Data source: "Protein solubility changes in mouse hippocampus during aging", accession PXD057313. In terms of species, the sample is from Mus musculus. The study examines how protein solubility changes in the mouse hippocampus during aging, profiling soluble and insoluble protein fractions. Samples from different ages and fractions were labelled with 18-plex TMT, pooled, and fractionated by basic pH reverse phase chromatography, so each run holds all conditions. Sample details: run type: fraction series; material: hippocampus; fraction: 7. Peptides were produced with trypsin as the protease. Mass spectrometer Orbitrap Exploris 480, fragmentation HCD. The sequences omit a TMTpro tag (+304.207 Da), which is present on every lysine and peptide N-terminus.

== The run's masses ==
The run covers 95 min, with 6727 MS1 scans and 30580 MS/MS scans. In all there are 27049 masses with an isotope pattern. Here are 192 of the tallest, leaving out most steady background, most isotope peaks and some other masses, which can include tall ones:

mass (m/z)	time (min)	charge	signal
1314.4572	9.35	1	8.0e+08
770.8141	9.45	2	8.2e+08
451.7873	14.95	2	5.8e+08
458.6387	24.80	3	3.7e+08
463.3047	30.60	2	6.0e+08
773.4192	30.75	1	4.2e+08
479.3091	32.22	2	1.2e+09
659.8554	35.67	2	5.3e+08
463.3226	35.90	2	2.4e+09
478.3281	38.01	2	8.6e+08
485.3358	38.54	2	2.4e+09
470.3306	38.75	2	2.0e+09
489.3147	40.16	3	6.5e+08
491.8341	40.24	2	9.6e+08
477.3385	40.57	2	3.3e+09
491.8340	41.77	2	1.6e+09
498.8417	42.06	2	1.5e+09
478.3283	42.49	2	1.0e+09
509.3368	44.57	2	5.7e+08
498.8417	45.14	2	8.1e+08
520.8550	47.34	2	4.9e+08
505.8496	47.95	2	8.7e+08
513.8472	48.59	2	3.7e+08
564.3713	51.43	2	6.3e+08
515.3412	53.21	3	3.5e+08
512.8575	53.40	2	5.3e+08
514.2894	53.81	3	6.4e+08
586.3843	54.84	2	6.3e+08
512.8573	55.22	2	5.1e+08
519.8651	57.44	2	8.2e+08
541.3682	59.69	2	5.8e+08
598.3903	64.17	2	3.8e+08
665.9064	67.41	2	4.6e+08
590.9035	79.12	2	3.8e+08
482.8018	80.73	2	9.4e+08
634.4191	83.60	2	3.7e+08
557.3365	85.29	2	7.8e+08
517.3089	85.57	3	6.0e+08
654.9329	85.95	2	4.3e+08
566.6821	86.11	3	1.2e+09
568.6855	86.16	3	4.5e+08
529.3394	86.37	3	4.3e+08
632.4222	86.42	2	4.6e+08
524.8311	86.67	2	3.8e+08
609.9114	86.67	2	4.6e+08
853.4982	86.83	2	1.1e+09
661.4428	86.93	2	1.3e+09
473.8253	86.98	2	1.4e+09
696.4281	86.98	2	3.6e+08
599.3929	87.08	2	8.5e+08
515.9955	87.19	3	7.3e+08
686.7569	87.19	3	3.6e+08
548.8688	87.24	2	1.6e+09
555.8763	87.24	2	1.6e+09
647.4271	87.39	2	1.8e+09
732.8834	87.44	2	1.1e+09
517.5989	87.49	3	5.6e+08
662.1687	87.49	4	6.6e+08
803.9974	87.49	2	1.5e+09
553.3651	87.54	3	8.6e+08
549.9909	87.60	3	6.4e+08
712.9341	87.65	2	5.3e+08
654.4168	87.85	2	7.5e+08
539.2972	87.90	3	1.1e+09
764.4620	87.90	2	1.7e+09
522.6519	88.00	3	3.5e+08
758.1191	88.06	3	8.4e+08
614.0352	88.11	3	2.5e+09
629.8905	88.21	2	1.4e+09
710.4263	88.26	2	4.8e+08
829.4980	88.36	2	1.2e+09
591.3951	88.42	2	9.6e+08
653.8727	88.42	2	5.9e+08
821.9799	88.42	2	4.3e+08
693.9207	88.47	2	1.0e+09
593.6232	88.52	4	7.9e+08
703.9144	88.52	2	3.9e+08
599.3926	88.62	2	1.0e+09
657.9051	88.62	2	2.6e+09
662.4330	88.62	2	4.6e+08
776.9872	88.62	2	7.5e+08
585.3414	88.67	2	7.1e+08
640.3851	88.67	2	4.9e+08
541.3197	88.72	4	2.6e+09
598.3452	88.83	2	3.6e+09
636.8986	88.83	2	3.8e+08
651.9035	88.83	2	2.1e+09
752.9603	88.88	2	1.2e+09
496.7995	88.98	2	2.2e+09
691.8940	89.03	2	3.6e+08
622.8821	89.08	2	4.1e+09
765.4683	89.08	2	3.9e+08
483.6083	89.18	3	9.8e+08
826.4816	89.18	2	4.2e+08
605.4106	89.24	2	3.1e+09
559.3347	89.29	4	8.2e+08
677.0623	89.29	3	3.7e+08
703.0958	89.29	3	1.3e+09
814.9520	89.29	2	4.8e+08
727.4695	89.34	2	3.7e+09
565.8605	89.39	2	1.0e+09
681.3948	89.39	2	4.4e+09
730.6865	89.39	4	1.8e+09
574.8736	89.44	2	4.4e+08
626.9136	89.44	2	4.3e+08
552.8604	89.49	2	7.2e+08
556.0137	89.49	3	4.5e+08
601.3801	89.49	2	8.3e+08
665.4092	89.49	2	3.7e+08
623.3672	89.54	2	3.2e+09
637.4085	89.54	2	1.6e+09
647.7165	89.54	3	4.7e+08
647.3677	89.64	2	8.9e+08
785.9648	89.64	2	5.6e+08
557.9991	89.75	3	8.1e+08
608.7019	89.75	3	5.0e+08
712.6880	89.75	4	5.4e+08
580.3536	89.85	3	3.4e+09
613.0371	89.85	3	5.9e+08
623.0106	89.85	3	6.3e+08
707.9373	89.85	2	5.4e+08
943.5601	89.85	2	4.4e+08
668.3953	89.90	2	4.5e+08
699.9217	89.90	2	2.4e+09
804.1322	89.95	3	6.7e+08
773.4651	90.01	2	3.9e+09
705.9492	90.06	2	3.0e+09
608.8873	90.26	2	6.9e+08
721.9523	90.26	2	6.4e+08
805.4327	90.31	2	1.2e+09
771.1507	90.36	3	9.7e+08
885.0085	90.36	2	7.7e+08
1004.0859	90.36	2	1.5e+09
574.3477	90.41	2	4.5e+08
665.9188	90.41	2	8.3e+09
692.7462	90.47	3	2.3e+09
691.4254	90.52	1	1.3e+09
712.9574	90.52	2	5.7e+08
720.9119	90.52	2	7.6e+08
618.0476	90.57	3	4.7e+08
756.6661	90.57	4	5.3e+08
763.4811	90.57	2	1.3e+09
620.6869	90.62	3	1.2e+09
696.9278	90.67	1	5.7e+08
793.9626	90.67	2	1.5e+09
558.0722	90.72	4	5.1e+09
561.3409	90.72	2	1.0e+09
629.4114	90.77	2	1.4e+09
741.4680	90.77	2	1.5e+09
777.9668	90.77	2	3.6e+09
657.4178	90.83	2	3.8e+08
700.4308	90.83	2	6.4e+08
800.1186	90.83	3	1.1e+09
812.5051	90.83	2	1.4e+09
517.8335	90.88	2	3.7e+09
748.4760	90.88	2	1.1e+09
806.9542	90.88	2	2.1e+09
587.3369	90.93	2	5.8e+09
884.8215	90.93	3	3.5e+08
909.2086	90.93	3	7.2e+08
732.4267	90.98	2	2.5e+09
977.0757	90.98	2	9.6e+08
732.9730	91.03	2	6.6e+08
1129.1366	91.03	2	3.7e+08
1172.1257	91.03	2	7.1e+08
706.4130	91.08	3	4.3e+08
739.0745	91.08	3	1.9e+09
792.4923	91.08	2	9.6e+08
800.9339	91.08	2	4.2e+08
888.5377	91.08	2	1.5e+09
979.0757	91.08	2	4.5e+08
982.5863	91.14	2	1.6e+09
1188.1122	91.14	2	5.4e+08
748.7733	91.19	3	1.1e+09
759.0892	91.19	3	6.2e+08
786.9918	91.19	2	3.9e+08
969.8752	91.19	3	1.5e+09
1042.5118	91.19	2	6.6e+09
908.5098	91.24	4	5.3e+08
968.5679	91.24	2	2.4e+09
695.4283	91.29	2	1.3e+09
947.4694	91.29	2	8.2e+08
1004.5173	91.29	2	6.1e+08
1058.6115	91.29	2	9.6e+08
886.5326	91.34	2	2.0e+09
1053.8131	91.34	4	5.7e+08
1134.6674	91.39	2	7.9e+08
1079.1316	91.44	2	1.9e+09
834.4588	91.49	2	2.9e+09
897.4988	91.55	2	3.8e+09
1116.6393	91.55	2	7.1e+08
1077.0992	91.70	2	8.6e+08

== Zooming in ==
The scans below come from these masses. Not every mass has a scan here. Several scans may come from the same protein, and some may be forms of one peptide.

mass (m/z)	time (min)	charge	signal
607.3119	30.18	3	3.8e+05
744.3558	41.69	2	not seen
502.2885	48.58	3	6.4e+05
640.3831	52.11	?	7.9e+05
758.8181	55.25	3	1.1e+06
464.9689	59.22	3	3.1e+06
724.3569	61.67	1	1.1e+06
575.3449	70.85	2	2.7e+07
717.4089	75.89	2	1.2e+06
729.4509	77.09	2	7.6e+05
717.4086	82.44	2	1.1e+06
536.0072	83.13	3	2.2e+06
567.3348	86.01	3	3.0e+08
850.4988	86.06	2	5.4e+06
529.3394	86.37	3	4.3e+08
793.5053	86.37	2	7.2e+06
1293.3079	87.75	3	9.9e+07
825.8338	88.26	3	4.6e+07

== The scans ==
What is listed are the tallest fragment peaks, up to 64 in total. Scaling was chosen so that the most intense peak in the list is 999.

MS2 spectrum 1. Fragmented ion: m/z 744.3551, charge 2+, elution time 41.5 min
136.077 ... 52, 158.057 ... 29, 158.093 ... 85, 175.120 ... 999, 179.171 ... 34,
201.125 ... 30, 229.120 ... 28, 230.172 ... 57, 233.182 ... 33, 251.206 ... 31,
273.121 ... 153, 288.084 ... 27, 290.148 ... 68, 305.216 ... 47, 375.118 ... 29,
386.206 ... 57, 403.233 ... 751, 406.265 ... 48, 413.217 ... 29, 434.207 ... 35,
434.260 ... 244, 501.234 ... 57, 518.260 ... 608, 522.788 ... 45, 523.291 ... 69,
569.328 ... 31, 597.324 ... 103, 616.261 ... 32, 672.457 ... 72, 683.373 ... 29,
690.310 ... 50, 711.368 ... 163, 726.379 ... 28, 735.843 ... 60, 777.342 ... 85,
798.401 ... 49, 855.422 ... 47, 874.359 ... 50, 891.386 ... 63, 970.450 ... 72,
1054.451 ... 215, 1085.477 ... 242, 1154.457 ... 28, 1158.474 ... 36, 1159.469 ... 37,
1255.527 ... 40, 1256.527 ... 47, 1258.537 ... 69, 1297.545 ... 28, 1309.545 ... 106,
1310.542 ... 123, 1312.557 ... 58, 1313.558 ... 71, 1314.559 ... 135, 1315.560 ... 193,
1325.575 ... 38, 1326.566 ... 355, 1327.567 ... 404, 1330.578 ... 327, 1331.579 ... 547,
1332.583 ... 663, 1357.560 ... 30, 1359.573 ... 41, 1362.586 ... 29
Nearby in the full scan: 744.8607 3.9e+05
Annotation: 136.077 = imm Y; 158.093 = y1-17; 175.120 = y1; 201.125 = internal-DL-28; 229.120 = internal-DL; 273.121 = y2-17; 288.084 = internal-GDD; 290.148 = y2; 305.216 = intact tag; 375.118 = internal-SGDD; 386.206 = y3-17; 403.233 = y3; 406.265 = a1; 434.260 = b1; 501.234 = y4-17; 518.260 = y4; 569.328 = a2; 597.324 = b2; 616.261 = y5-17; 683.373 = a3; 690.310 = y6; 711.368 = b3; 735.843 = precursor-17(2+); 777.342 = y7; 798.401 = b4; 855.422 = b5; 874.359 = y8-17; 891.386 = y8; 970.450 = b6; 1054.451 = y9; 1085.477 = b7
What it could be:
#1 EYNSGDDLDR (prob. 0.99)
Protein: Phosphatidylinositol 4,5-bisphosphate 3-kinase catalytic subunit beta isoform (Pik3cb, Q8BTI9)

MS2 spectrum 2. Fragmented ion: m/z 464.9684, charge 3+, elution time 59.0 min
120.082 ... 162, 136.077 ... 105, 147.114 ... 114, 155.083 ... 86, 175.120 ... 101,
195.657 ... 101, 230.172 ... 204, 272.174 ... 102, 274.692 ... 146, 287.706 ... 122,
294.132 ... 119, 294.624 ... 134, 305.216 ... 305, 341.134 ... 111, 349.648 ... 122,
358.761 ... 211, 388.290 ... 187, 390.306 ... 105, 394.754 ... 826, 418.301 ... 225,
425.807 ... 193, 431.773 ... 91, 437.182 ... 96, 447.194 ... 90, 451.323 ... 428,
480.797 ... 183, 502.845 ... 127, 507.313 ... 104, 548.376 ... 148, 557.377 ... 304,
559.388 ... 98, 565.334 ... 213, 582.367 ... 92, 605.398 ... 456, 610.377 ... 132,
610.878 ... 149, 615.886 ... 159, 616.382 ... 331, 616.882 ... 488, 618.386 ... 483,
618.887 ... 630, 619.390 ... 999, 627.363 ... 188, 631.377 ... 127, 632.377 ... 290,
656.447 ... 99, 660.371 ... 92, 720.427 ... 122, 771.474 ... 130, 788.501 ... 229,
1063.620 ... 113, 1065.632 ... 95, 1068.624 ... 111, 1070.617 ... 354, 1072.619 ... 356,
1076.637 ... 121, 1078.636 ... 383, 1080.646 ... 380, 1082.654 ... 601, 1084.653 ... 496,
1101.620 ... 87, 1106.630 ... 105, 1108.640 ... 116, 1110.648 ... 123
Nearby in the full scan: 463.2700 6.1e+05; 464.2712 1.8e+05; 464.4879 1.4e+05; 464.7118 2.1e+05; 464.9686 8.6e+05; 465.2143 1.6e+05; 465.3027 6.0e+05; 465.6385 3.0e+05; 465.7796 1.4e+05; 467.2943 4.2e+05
Annotation: 274.692 = y2(2+); 287.706 = b2(2+); 305.216 = intact tag; 390.306 = a1; 394.754 = b4(2+); 418.301 = b1; 451.323 = y1; 548.376 = y2; 557.377 = b2-17; 605.398 = y3; 656.447 = b3-17; 720.427 = y4; 771.474 = b4-17; 788.501 = b4
What it could be:
#1 IRVDGPK (prob. 0.99)
Protein: Plexin-A4 (Plxna4, Q80UG2)

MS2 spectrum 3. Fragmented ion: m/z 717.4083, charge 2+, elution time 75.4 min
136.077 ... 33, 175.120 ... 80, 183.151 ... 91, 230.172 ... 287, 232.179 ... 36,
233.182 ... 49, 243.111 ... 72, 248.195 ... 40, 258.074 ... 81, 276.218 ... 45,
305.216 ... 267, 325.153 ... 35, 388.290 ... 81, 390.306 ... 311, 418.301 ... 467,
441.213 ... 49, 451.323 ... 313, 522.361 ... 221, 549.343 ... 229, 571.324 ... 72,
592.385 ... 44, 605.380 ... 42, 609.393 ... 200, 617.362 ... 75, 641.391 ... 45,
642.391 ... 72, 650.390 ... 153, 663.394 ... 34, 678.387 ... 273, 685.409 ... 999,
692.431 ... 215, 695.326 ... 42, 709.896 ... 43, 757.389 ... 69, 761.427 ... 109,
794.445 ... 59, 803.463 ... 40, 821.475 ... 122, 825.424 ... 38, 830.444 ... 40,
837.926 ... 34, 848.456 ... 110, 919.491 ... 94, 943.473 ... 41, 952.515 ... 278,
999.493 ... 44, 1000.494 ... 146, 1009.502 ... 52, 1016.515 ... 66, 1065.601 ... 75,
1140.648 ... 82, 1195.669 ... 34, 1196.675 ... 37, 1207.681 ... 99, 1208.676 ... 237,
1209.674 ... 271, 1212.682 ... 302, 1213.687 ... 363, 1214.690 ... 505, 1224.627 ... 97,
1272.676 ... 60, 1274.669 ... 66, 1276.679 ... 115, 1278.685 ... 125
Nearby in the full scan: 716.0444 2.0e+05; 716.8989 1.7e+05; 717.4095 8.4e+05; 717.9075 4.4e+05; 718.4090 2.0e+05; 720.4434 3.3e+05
Annotation: 305.216 = intact tag; 390.306 = a1; 418.301 = b1; 451.323 = y1; 522.361 = y2; 549.343 = b2; 609.393 = y3; 650.390 = a3; 678.387 = b3; 685.409 = precursor-64(2+); 692.431 = y4-64; 761.427 = b4-64; 821.475 = y5-64; 825.424 = b4; 848.456 = b5-64; 919.491 = b6-64; 952.515 = y6-64; 999.493 = y6-17; 1016.515 = y6
What it could be:
#1 IMEM(ox)SAK (prob. 0.99)
Protein: 4-trimethylaminobutyraldehyde dehydrogenase (Aldh9a1, Q9JLJ2)

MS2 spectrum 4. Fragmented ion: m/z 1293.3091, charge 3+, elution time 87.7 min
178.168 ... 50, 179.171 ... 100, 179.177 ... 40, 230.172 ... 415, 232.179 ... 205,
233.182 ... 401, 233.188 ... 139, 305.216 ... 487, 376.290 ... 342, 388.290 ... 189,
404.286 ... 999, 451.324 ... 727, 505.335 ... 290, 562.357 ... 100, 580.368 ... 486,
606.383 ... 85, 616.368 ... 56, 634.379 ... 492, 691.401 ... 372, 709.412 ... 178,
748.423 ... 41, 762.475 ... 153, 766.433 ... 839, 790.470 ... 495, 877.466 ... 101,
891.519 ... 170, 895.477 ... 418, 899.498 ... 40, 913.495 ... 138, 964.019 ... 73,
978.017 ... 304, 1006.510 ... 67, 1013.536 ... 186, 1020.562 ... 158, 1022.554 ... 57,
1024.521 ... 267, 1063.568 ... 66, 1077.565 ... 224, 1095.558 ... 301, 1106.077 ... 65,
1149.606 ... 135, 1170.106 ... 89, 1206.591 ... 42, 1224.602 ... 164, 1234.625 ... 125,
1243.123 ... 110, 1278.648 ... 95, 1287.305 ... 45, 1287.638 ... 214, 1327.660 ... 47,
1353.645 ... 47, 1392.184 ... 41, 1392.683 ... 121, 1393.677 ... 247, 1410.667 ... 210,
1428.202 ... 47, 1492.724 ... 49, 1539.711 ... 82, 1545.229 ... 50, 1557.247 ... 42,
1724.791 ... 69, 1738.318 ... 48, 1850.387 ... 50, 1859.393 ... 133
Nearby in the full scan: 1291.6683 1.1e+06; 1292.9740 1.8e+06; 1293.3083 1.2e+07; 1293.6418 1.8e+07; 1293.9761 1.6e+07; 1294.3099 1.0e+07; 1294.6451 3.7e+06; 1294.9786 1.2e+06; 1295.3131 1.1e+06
Annotation: 305.216 = intact tag; 376.290 = a1; 404.286 = b1; 451.324 = y1; 505.335 = b2; 562.357 = y2-18; 580.368 = y2; 606.383 = a3; 616.368 = b3-18; 634.379 = b3; 691.401 = b4; 709.412 = y3; 748.423 = y4-18; 762.475 = a5; 766.433 = y4; 790.470 = b5; 877.466 = y5-18; 891.519 = b6; 895.477 = y5; 913.495 = b11(2+); 978.017 = b12(2+); 1006.510 = y6-18; 1013.536 = b13(2+); 1020.562 = b7; 1024.521 = y6; 1077.565 = b14(2+); 1095.558 = y7; 1106.077 = b15(2+); 1149.606 = b8; 1170.106 = b16(2+); 1206.591 = y8-18; 1224.602 = y8; 1234.625 = b17(2+); 1243.123 = y17(2+); 1278.648 = b9; 1287.305 = precursor-18(3+); 1287.638 = precursor-17(3+); 1327.660 = b19(2+); 1353.645 = y9; 1392.184 = b20(2+); 1392.683 = b20(2+) M+1; 1393.677 = b10; 1410.667 = y10; 1539.711 = y11; 1724.791 = y13
What it could be:
#1 VTEGVTEEEDKEAQGQEGEEAEEGEEK (prob. 0.99)
Protein: Neurofilament heavy polypeptide (Nefh, P19246)

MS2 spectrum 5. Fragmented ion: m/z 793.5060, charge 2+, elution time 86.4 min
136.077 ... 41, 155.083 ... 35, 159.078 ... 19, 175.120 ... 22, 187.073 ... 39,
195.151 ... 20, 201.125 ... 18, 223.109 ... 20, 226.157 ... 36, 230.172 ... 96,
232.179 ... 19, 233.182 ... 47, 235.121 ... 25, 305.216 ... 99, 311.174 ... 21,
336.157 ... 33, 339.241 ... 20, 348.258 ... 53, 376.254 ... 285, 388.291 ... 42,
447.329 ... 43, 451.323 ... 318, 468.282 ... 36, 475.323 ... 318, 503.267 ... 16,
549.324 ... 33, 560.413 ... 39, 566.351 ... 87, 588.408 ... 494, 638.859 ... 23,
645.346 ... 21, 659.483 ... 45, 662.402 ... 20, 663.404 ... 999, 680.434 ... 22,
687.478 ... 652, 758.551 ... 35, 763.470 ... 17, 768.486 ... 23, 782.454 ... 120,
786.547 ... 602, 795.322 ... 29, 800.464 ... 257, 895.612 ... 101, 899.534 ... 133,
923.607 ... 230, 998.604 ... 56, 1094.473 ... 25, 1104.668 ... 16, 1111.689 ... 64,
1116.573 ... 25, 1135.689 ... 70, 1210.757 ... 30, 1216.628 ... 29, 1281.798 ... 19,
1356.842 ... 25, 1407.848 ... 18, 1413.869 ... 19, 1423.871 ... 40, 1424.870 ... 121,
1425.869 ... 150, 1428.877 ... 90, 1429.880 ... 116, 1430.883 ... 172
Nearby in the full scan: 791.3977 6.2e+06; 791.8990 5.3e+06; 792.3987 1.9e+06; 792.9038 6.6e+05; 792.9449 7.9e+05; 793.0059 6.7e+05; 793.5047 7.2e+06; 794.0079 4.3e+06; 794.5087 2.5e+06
Annotation: 235.121 = internal-HP; 305.216 = intact tag; 348.258 = a1; 376.254 = b1; 447.329 = a2; 451.323 = y1; 475.323 = b2; 549.324 = y2-17; 560.413 = a3; 566.351 = y2; 588.408 = b3; 659.483 = a4; 663.404 = y3; 687.478 = b4; 758.551 = a5; 782.454 = y4-18; 786.547 = b5; 800.464 = y4; 895.612 = a6; 899.534 = y5; 923.607 = b6; 998.604 = y6; 1111.689 = y7; 1135.689 = b8; 1210.757 = y8
What it could be:
#1 AVLVVHPDK (prob. 0.99)
Protein: Auxilin (Dnajc6, Q80TZ3) (or a close relative)

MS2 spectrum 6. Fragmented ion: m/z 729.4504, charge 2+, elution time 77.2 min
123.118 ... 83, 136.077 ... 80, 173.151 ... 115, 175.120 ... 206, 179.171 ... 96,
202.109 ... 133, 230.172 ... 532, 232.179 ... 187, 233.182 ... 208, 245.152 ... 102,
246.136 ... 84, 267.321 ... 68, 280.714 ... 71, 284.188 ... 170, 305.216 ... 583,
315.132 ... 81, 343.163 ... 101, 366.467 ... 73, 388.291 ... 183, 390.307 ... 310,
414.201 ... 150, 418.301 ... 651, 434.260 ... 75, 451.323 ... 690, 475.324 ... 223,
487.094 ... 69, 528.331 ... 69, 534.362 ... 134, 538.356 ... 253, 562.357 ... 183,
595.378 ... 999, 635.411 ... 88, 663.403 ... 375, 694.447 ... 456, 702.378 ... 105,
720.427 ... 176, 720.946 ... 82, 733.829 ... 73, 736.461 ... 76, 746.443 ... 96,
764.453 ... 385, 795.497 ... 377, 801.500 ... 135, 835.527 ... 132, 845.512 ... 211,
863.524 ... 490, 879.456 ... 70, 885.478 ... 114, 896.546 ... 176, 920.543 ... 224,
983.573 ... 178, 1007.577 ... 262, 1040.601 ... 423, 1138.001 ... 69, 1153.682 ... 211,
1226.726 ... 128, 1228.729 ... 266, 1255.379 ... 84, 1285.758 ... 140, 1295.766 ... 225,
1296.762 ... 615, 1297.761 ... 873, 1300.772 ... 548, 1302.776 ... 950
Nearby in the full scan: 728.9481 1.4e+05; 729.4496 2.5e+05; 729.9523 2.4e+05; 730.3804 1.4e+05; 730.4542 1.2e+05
Annotation: 305.216 = intact tag; 390.307 = a1; 418.301 = b1; 451.323 = y1; 475.324 = b2; 534.362 = a3; 538.356 = y2; 562.357 = b3; 595.378 = y3; 635.411 = a4; 663.403 = b4; 694.447 = y4; 736.461 = a5; 746.443 = b5-18; 764.453 = b5; 795.497 = y5; 835.527 = a6; 845.512 = b6-18; 863.524 = b6; 896.546 = y6; 920.543 = b7; 983.573 = y7; 1007.577 = b8; 1040.601 = y8
What it could be:
#1 LGSTTVGSK (prob. 0.99)
Protein: Serine/threonine-protein kinase MARK1 (Mark1, Q8VHJ5)

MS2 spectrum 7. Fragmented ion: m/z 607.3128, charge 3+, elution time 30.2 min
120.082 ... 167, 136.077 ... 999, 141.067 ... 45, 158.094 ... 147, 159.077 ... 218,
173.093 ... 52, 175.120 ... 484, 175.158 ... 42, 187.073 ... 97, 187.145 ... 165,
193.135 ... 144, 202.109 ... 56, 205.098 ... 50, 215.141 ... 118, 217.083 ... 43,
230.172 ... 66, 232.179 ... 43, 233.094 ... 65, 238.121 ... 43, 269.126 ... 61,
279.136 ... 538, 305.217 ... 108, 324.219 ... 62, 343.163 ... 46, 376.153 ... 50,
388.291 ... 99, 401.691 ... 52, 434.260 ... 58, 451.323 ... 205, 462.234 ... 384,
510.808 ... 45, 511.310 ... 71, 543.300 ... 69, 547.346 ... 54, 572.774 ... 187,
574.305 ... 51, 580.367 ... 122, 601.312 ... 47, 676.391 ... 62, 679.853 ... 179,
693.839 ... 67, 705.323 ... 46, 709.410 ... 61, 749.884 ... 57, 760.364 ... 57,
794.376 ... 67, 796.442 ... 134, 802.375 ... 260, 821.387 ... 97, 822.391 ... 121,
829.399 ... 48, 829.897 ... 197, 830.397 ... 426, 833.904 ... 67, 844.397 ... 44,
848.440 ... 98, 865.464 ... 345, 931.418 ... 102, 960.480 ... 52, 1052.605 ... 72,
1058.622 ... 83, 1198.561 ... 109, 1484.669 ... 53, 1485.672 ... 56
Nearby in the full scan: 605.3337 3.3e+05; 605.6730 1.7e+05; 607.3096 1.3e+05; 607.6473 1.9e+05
Annotation: 158.094 = y1-17; 175.120 = y1; 305.217 = intact tag; 401.691 = y7(2+); 434.260 = b1; 462.234 = y4; 547.346 = b2; 572.774 = y10(2+); 601.312 = precursor-18(3+); 676.391 = b3; 679.853 = b9(2+); 693.839 = y12(2+); 705.323 = y6; 749.884 = b11-18(2+); 802.375 = y7; 931.418 = y8
What it could be:
#1 ELEGREPQDASER (prob. 0.99)
Protein: Kinesin-like protein KIF7 (Kif7, B7ZNG0)

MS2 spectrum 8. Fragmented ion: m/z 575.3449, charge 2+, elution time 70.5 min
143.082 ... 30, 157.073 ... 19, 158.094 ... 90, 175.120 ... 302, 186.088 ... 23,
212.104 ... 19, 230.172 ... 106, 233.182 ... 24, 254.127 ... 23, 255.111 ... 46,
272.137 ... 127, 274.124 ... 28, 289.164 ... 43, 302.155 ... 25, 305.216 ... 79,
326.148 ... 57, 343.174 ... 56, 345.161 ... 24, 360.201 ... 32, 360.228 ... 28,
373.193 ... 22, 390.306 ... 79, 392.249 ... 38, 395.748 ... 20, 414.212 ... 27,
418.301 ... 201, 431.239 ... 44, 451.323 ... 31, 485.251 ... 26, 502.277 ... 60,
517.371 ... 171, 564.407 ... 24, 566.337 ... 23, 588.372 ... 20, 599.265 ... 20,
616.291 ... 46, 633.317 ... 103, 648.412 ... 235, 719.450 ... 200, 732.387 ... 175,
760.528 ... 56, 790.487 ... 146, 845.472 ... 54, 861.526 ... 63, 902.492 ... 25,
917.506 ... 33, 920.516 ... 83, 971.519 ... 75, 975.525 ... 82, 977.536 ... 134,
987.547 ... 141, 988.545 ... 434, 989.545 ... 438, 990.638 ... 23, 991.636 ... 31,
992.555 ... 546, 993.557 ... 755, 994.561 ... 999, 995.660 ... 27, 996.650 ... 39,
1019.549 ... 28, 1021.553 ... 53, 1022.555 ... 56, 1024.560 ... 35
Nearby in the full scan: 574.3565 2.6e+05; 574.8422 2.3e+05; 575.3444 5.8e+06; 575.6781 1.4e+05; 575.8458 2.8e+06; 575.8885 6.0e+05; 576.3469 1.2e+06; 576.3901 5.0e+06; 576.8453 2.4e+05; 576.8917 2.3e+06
Annotation: 158.094 = y1-17; 175.120 = y1; 272.137 = y2-17; 274.124 = internal-MAA; 289.164 = y2; 302.155 = internal-VMA; 305.216 = intact tag; 343.174 = y3-17; 345.161 = internal-MAAA; 360.201 = y3; 373.193 = internal-VMAA; 390.306 = a1; 414.212 = y4-17; 418.301 = b1; 431.239 = y4; 485.251 = y5-17; 502.277 = y5; 517.371 = b2; 566.337 = precursor-18(2+); 616.291 = y6-17; 633.317 = y6; 648.412 = b3; 719.450 = b4; 732.387 = y7; 790.487 = b5; 861.526 = b6
What it could be:
#1 LVMAAANR (prob. 0.99)
Protein: Trifunctional enzyme subunit beta, mitochondrial (Hadhb, Q99JY0)

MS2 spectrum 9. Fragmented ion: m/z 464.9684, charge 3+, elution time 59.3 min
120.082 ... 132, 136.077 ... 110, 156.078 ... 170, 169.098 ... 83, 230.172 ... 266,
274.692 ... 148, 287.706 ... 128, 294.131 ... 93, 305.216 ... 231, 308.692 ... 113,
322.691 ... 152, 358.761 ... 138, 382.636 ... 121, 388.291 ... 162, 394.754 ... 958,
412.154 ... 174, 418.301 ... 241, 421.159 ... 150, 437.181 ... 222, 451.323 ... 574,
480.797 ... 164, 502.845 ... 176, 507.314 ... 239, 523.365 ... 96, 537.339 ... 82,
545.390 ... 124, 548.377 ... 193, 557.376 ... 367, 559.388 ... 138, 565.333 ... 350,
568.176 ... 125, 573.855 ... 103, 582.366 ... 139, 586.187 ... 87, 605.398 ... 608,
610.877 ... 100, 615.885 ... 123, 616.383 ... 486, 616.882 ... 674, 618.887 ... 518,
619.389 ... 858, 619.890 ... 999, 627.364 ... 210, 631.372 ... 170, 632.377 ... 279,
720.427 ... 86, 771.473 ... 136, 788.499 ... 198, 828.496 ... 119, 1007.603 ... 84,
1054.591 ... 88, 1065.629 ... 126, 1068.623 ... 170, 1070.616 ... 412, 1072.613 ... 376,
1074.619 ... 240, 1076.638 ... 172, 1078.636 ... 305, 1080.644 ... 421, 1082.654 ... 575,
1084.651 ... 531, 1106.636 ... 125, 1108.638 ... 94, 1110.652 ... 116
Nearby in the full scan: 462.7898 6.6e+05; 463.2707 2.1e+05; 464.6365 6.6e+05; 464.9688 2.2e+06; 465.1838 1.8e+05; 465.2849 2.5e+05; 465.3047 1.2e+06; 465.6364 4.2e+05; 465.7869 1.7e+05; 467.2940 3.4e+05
The same precursor as scan 2 and at about the same time. The peaks in common include scan 2's b2(2+), b4, b4(2+), y1, y2, y2(2+), y3 and y4.
Annotation: 274.692 = y2(2+); 287.706 = b2(2+); 305.216 = intact tag; 394.754 = b4(2+); 418.301 = b1; 451.323 = y1; 548.377 = y2; 557.376 = b2-17; 605.398 = y3; 720.427 = y4; 771.473 = b4-17; 788.499 = b4; 828.496 = b5-17
What it could be:
#1 IRVDGPK (prob. 0.99)
Protein: Plexin-A4 (Plxna4, Q80UG2)

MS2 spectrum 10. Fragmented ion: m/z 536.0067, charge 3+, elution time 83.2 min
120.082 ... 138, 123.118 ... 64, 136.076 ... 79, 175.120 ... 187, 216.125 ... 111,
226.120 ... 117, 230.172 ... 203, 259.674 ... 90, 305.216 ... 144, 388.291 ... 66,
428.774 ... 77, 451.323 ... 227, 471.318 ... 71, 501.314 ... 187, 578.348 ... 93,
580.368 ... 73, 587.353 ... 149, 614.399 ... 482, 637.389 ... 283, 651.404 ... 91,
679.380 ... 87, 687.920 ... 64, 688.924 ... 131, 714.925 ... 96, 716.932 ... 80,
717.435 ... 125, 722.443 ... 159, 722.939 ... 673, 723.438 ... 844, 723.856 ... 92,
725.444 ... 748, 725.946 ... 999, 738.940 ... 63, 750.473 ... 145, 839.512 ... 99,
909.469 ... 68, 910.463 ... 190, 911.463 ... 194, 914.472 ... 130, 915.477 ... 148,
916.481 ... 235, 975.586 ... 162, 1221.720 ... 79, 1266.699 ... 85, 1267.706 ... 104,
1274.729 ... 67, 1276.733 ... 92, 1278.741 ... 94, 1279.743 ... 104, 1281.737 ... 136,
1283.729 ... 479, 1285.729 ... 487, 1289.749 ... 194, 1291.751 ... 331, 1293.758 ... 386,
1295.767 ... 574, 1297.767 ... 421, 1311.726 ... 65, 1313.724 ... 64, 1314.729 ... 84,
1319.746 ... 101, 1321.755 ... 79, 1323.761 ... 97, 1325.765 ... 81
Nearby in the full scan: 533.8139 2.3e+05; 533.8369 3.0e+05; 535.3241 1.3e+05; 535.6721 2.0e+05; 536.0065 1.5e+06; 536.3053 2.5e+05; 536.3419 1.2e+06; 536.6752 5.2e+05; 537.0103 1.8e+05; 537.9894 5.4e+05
Annotation: 259.674 = b2(2+); 305.216 = intact tag; 428.774 = b5(2+); 451.323 = y1; 501.314 = b2-17; 578.348 = b8(2+); 580.368 = y2; 614.399 = b3-17; 637.389 = y3; 750.473 = y4; 839.512 = b5-17; 975.586 = y6
What it could be:
#1 GRLPQLGEK (prob. 0.99)
Protein: Cell cycle and apoptosis regulator protein 2 (Ccar2, Q8VDP4)

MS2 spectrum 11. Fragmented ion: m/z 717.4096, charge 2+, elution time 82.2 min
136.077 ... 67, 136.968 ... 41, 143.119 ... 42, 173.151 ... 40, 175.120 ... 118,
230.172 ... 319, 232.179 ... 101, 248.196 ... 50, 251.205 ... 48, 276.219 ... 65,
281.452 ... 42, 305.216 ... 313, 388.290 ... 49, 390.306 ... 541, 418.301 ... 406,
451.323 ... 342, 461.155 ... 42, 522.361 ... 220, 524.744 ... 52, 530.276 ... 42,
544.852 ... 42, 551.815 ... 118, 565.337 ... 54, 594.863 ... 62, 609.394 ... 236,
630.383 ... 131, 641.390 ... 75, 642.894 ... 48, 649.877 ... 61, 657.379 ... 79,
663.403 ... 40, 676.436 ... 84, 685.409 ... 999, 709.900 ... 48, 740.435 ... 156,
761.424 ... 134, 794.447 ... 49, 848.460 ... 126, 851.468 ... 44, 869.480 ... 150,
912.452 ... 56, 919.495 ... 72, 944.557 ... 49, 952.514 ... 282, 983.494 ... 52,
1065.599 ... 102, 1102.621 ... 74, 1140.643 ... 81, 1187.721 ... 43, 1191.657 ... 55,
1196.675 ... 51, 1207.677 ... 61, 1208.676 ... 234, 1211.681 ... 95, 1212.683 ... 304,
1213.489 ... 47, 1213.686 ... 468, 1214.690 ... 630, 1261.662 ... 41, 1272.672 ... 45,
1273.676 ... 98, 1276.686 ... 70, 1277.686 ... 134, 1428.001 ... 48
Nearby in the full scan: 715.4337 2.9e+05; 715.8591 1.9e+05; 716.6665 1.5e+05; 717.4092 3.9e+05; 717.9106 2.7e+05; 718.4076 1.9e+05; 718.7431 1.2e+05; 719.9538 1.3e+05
Same precursor as scan 3, but 7 min later. A modification may sit on another residue here, which would move the fragments between the two sites. The peaks in common include scan 3's b1, y1, y2 and y3.
Annotation: 305.216 = intact tag; 390.306 = a1; 418.301 = b1; 451.323 = y1; 522.361 = y2; 565.337 = b2; 609.394 = y3; 630.383 = b3-64; 685.409 = precursor-64(2+); 740.435 = y4; 761.424 = b4-64; 848.460 = b5-64; 851.468 = y5-18; 869.480 = y5; 912.452 = b5; 919.495 = b6-64; 952.514 = y6-64; 983.494 = b6
What it could be:
#1 IM(ox)EMSAK (prob. 0.99)
Protein: 4-trimethylaminobutyraldehyde dehydrogenase (Aldh9a1, Q9JLJ2)

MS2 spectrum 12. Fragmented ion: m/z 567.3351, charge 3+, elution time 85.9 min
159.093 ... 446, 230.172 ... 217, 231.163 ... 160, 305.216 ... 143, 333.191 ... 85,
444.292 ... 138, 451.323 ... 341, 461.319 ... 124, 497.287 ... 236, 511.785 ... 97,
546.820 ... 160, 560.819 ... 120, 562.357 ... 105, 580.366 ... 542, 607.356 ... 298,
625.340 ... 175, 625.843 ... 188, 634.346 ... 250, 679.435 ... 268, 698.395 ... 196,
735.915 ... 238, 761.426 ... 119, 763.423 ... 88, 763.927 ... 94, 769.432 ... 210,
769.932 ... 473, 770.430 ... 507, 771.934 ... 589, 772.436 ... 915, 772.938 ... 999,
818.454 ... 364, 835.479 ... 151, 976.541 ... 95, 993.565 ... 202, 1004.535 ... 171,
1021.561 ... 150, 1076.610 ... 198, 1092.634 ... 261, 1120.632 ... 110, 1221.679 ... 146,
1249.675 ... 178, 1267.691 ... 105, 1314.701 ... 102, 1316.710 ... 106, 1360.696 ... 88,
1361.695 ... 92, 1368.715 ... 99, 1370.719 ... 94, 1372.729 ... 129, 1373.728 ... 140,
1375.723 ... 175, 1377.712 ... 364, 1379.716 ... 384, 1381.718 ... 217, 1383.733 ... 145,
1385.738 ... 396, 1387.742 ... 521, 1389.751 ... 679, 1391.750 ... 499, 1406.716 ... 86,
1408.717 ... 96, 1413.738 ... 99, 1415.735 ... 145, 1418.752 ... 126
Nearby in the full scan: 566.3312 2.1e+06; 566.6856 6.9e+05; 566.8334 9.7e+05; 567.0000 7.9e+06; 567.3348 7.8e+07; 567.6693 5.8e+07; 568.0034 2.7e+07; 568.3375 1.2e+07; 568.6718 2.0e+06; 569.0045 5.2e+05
Annotation: 159.093 = imm W; 231.163 = b1(2+); 305.216 = intact tag; 451.323 = y1; 461.319 = b1; 560.819 = b7(2+); 562.357 = y2-18; 580.366 = y2; 607.356 = b2-17; 625.340 = b8(2+); 625.843 = b8(2+) M+1; 679.435 = y3; 761.426 = b4-17; 818.454 = b5-17; 835.479 = b5; 993.565 = a6; 1004.535 = b6-17; 1021.561 = b6; 1076.610 = y7; 1092.634 = a7; 1120.632 = b7; 1221.679 = a8; 1249.675 = b8
What it could be:
#1 RYPGGWVEK (prob. 0.99)
Protein: Sodium/potassium-transporting ATPase subunit alpha-2 (Atp1a2, Q6PIE5)

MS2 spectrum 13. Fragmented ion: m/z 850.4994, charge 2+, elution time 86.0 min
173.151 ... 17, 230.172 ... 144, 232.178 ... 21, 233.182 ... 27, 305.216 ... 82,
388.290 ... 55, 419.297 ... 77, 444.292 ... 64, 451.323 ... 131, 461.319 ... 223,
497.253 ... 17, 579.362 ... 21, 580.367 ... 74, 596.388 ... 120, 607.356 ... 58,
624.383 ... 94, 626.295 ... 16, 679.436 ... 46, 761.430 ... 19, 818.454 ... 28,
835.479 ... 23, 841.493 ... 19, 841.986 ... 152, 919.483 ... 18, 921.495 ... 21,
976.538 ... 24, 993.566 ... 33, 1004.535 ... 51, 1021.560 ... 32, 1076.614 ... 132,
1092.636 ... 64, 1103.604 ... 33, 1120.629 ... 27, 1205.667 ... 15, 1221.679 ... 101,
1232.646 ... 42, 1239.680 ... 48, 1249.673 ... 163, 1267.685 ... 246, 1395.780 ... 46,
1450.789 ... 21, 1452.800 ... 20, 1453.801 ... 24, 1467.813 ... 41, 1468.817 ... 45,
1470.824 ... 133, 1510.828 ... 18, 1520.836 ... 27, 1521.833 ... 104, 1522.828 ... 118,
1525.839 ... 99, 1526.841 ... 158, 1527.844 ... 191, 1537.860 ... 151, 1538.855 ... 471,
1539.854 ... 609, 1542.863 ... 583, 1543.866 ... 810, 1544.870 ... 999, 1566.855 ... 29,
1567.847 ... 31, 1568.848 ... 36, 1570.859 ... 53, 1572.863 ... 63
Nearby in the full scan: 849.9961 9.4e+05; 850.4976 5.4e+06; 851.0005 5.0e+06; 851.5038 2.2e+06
Same neutral mass as scan 12, at another charge and at about the same time. Recurring here: scan 12's b5, b6, b7, b8, y1, y2, y3 and y7.
Annotation: 305.216 = intact tag; 451.323 = y1; 461.319 = b1; 497.253 = internal-PGGWV; 580.367 = y2; 596.388 = a2; 607.356 = b2-17; 624.383 = b2; 626.295 = internal-PGGWVE; 679.436 = y3; 761.430 = b4-17; 818.454 = b5-17; 835.479 = b5; 841.493 = precursor-18(2+); 841.986 = precursor-17(2+); 993.566 = a6; 1004.535 = b6-17; 1021.560 = b6; 1076.614 = y7; 1092.636 = a7; 1103.604 = b7-17; 1120.629 = b7; 1221.679 = a8; 1232.646 = b8-17; 1239.680 = y8; 1249.673 = b8
What it could be:
#1 RYPGGWVEK (prob. 0.99)
Protein: Sodium/potassium-transporting ATPase subunit alpha-2 (Atp1a2, Q6PIE5)

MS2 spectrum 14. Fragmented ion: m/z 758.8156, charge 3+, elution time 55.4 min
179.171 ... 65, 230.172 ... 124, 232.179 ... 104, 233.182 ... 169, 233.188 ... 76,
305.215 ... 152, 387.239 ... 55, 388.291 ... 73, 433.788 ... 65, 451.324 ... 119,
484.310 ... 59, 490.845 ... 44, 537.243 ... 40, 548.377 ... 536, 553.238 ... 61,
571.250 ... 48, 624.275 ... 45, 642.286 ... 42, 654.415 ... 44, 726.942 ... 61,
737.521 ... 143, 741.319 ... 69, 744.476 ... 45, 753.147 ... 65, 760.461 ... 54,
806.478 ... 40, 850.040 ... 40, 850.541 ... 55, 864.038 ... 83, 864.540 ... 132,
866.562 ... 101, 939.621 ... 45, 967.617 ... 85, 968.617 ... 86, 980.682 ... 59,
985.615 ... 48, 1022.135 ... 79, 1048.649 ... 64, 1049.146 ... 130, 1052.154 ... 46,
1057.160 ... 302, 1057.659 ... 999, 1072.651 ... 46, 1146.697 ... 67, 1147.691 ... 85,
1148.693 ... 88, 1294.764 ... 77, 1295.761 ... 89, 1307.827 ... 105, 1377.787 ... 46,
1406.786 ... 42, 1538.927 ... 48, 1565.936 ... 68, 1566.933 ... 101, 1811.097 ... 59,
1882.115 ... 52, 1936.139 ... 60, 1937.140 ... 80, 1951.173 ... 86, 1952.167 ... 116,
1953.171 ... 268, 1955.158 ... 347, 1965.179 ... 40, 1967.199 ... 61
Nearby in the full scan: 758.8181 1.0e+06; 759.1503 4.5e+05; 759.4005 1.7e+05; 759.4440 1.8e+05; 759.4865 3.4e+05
Annotation: 305.215 = intact tag; 433.788 = b2(2+); 451.324 = y1; 484.310 = b3(2+); 490.845 = y3(2+); 548.377 = y2; 654.415 = y6(2+); 737.521 = b1; 753.147 = precursor-17(3+); 760.461 = y8-18(2+); 864.038 = b7(2+); 864.540 = b7(2+) M+1; 866.562 = b2; 939.621 = a3; 967.617 = b3; 968.617 = b3 M+1; 980.682 = y3; 1148.693 = b5-17; 1294.764 = b6; 1295.761 = b6 M+1; 1307.827 = y6
What it could be:
#1 KETPTEKPK (prob. 0.99)
Protein: Neurofilament heavy polypeptide (Nefh, P19246)

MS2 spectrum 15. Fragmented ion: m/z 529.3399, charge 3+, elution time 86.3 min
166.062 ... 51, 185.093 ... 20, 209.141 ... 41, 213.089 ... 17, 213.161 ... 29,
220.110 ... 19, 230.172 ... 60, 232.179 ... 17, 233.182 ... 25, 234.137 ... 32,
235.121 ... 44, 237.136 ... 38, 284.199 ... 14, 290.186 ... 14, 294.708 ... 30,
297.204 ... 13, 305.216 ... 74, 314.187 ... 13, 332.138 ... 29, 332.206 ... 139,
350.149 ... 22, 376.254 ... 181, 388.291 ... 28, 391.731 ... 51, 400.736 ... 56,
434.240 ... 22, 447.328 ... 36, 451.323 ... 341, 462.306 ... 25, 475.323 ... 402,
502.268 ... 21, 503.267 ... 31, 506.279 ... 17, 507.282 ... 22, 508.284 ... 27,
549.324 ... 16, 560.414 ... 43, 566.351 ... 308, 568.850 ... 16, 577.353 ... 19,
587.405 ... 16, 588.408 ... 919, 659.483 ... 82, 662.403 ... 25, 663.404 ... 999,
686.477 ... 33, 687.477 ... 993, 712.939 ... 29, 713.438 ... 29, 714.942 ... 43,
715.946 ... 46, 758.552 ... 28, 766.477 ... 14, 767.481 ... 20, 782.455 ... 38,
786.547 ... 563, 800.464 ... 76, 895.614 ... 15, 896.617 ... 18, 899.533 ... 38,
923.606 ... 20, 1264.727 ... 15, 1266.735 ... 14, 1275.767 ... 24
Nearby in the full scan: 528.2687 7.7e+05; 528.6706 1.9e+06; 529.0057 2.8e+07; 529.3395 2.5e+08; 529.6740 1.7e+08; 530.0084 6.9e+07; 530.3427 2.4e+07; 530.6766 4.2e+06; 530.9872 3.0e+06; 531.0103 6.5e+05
Same neutral mass as scan 5, in a different charge state and at about the same time. The peaks in common include scan 5's b4, b5, b6, y1, y2, y3, y4 and y5.
Annotation: 185.093 = internal-PD-28; 209.141 = internal-VH-28; 213.089 = internal-PD; 213.161 = internal-VL; 235.121 = internal-HP; 237.136 = internal-VH; 305.216 = intact tag; 332.206 = y3(2+); 350.149 = internal-HPD; 376.254 = b1; 391.731 = y4-18(2+); 400.736 = y4(2+); 447.328 = a2; 451.323 = y1; 462.306 = b6(2+); 475.323 = b2; 549.324 = y2-17; 560.414 = a3; 566.351 = y2; 588.408 = b3; 659.483 = a4; 663.404 = y3; 687.477 = b4; 758.552 = a5; 782.455 = y4-18; 786.547 = b5; 800.464 = y4; 895.614 = a6; 899.533 = y5; 923.606 = b6
What it could be:
#1 AVLVVHPDK (prob. 0.99)
Protein: Auxilin (Dnajc6, Q80TZ3) (or a close relative)

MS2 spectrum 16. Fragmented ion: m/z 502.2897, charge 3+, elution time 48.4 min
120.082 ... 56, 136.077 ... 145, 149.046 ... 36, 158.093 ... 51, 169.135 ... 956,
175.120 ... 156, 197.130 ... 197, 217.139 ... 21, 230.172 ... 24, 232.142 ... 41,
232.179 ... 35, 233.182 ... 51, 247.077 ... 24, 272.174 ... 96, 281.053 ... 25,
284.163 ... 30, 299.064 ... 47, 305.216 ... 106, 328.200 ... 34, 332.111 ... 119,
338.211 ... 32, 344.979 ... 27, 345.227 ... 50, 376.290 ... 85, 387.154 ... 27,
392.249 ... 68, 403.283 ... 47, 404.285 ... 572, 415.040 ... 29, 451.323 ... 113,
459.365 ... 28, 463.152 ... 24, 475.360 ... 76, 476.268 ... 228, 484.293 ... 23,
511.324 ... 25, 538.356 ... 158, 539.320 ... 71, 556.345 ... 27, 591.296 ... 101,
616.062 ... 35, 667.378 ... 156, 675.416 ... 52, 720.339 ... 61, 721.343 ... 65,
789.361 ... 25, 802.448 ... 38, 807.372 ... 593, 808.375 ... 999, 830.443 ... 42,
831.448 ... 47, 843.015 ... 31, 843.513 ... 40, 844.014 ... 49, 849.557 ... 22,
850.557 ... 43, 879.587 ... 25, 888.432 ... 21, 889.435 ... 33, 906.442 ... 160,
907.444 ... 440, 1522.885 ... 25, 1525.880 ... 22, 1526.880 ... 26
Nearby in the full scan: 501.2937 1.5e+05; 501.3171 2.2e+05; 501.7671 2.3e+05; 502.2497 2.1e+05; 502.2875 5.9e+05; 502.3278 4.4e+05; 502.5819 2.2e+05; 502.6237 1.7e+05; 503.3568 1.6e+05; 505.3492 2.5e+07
Annotation: 120.082 = imm F; 136.077 = imm Y; 305.216 = intact tag; 338.211 = y3(2+); 392.249 = b1; 451.323 = y1; 511.324 = a2; 538.356 = y2; 539.320 = b2; 667.378 = b3; 675.416 = y3; 802.448 = a4; 830.443 = b4
What it could be:
#1 SFQYHSK (prob. 0.90)
Protein: Plasminogen (Plg, P20918)

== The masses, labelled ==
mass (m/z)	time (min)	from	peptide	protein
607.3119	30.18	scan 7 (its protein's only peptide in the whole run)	ELEGREPQDASER	Kif7 (rests on one peptide)
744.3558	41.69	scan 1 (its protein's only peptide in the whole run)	EYNSGDDLDR	Pik3cb (rests on one peptide)
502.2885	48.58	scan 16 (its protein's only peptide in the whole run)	SFQYHSK	Plg (rests on one peptide)
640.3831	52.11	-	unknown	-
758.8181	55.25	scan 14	KETPTEKPK	Nefh
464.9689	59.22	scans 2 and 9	IRVDGPK	Plxna4
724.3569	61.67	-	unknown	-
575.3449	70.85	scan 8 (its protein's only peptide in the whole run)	LVMAAANR	Hadhb (rests on one peptide)
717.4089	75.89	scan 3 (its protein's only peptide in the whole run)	IMEM(ox)SAK	Aldh9a1 (rests on one peptide)
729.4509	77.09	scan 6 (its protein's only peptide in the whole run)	LGSTTVGSK	Mark1 (rests on one peptide)
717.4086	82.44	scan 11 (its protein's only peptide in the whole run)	IM(ox)EMSAK	Aldh9a1 (rests on one peptide)
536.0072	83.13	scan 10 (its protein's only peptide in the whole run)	GRLPQLGEK	Ccar2 (rests on one peptide)
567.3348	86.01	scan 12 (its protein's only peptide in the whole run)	RYPGGWVEK	Atp1a2 (rests on one peptide)
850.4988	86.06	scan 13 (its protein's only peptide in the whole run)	RYPGGWVEK	Atp1a2 (rests on one peptide)
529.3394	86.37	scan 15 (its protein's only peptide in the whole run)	AVLVVHPDK	Dnajc6 (or a close relative) (rests on one peptide)
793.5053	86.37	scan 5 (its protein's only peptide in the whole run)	AVLVVHPDK	Dnajc6 (or a close relative) (rests on one peptide)
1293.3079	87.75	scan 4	VTEGVTEEEDKEAQGQEGEEAEEGEEK	Nefh
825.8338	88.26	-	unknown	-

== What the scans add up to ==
- Scans 4 and 14: 2 peptides of Neurofilament heavy polypeptide (Nefh, P19246). These scans cover residues 464-490 and 937-945 of its 1090 residues.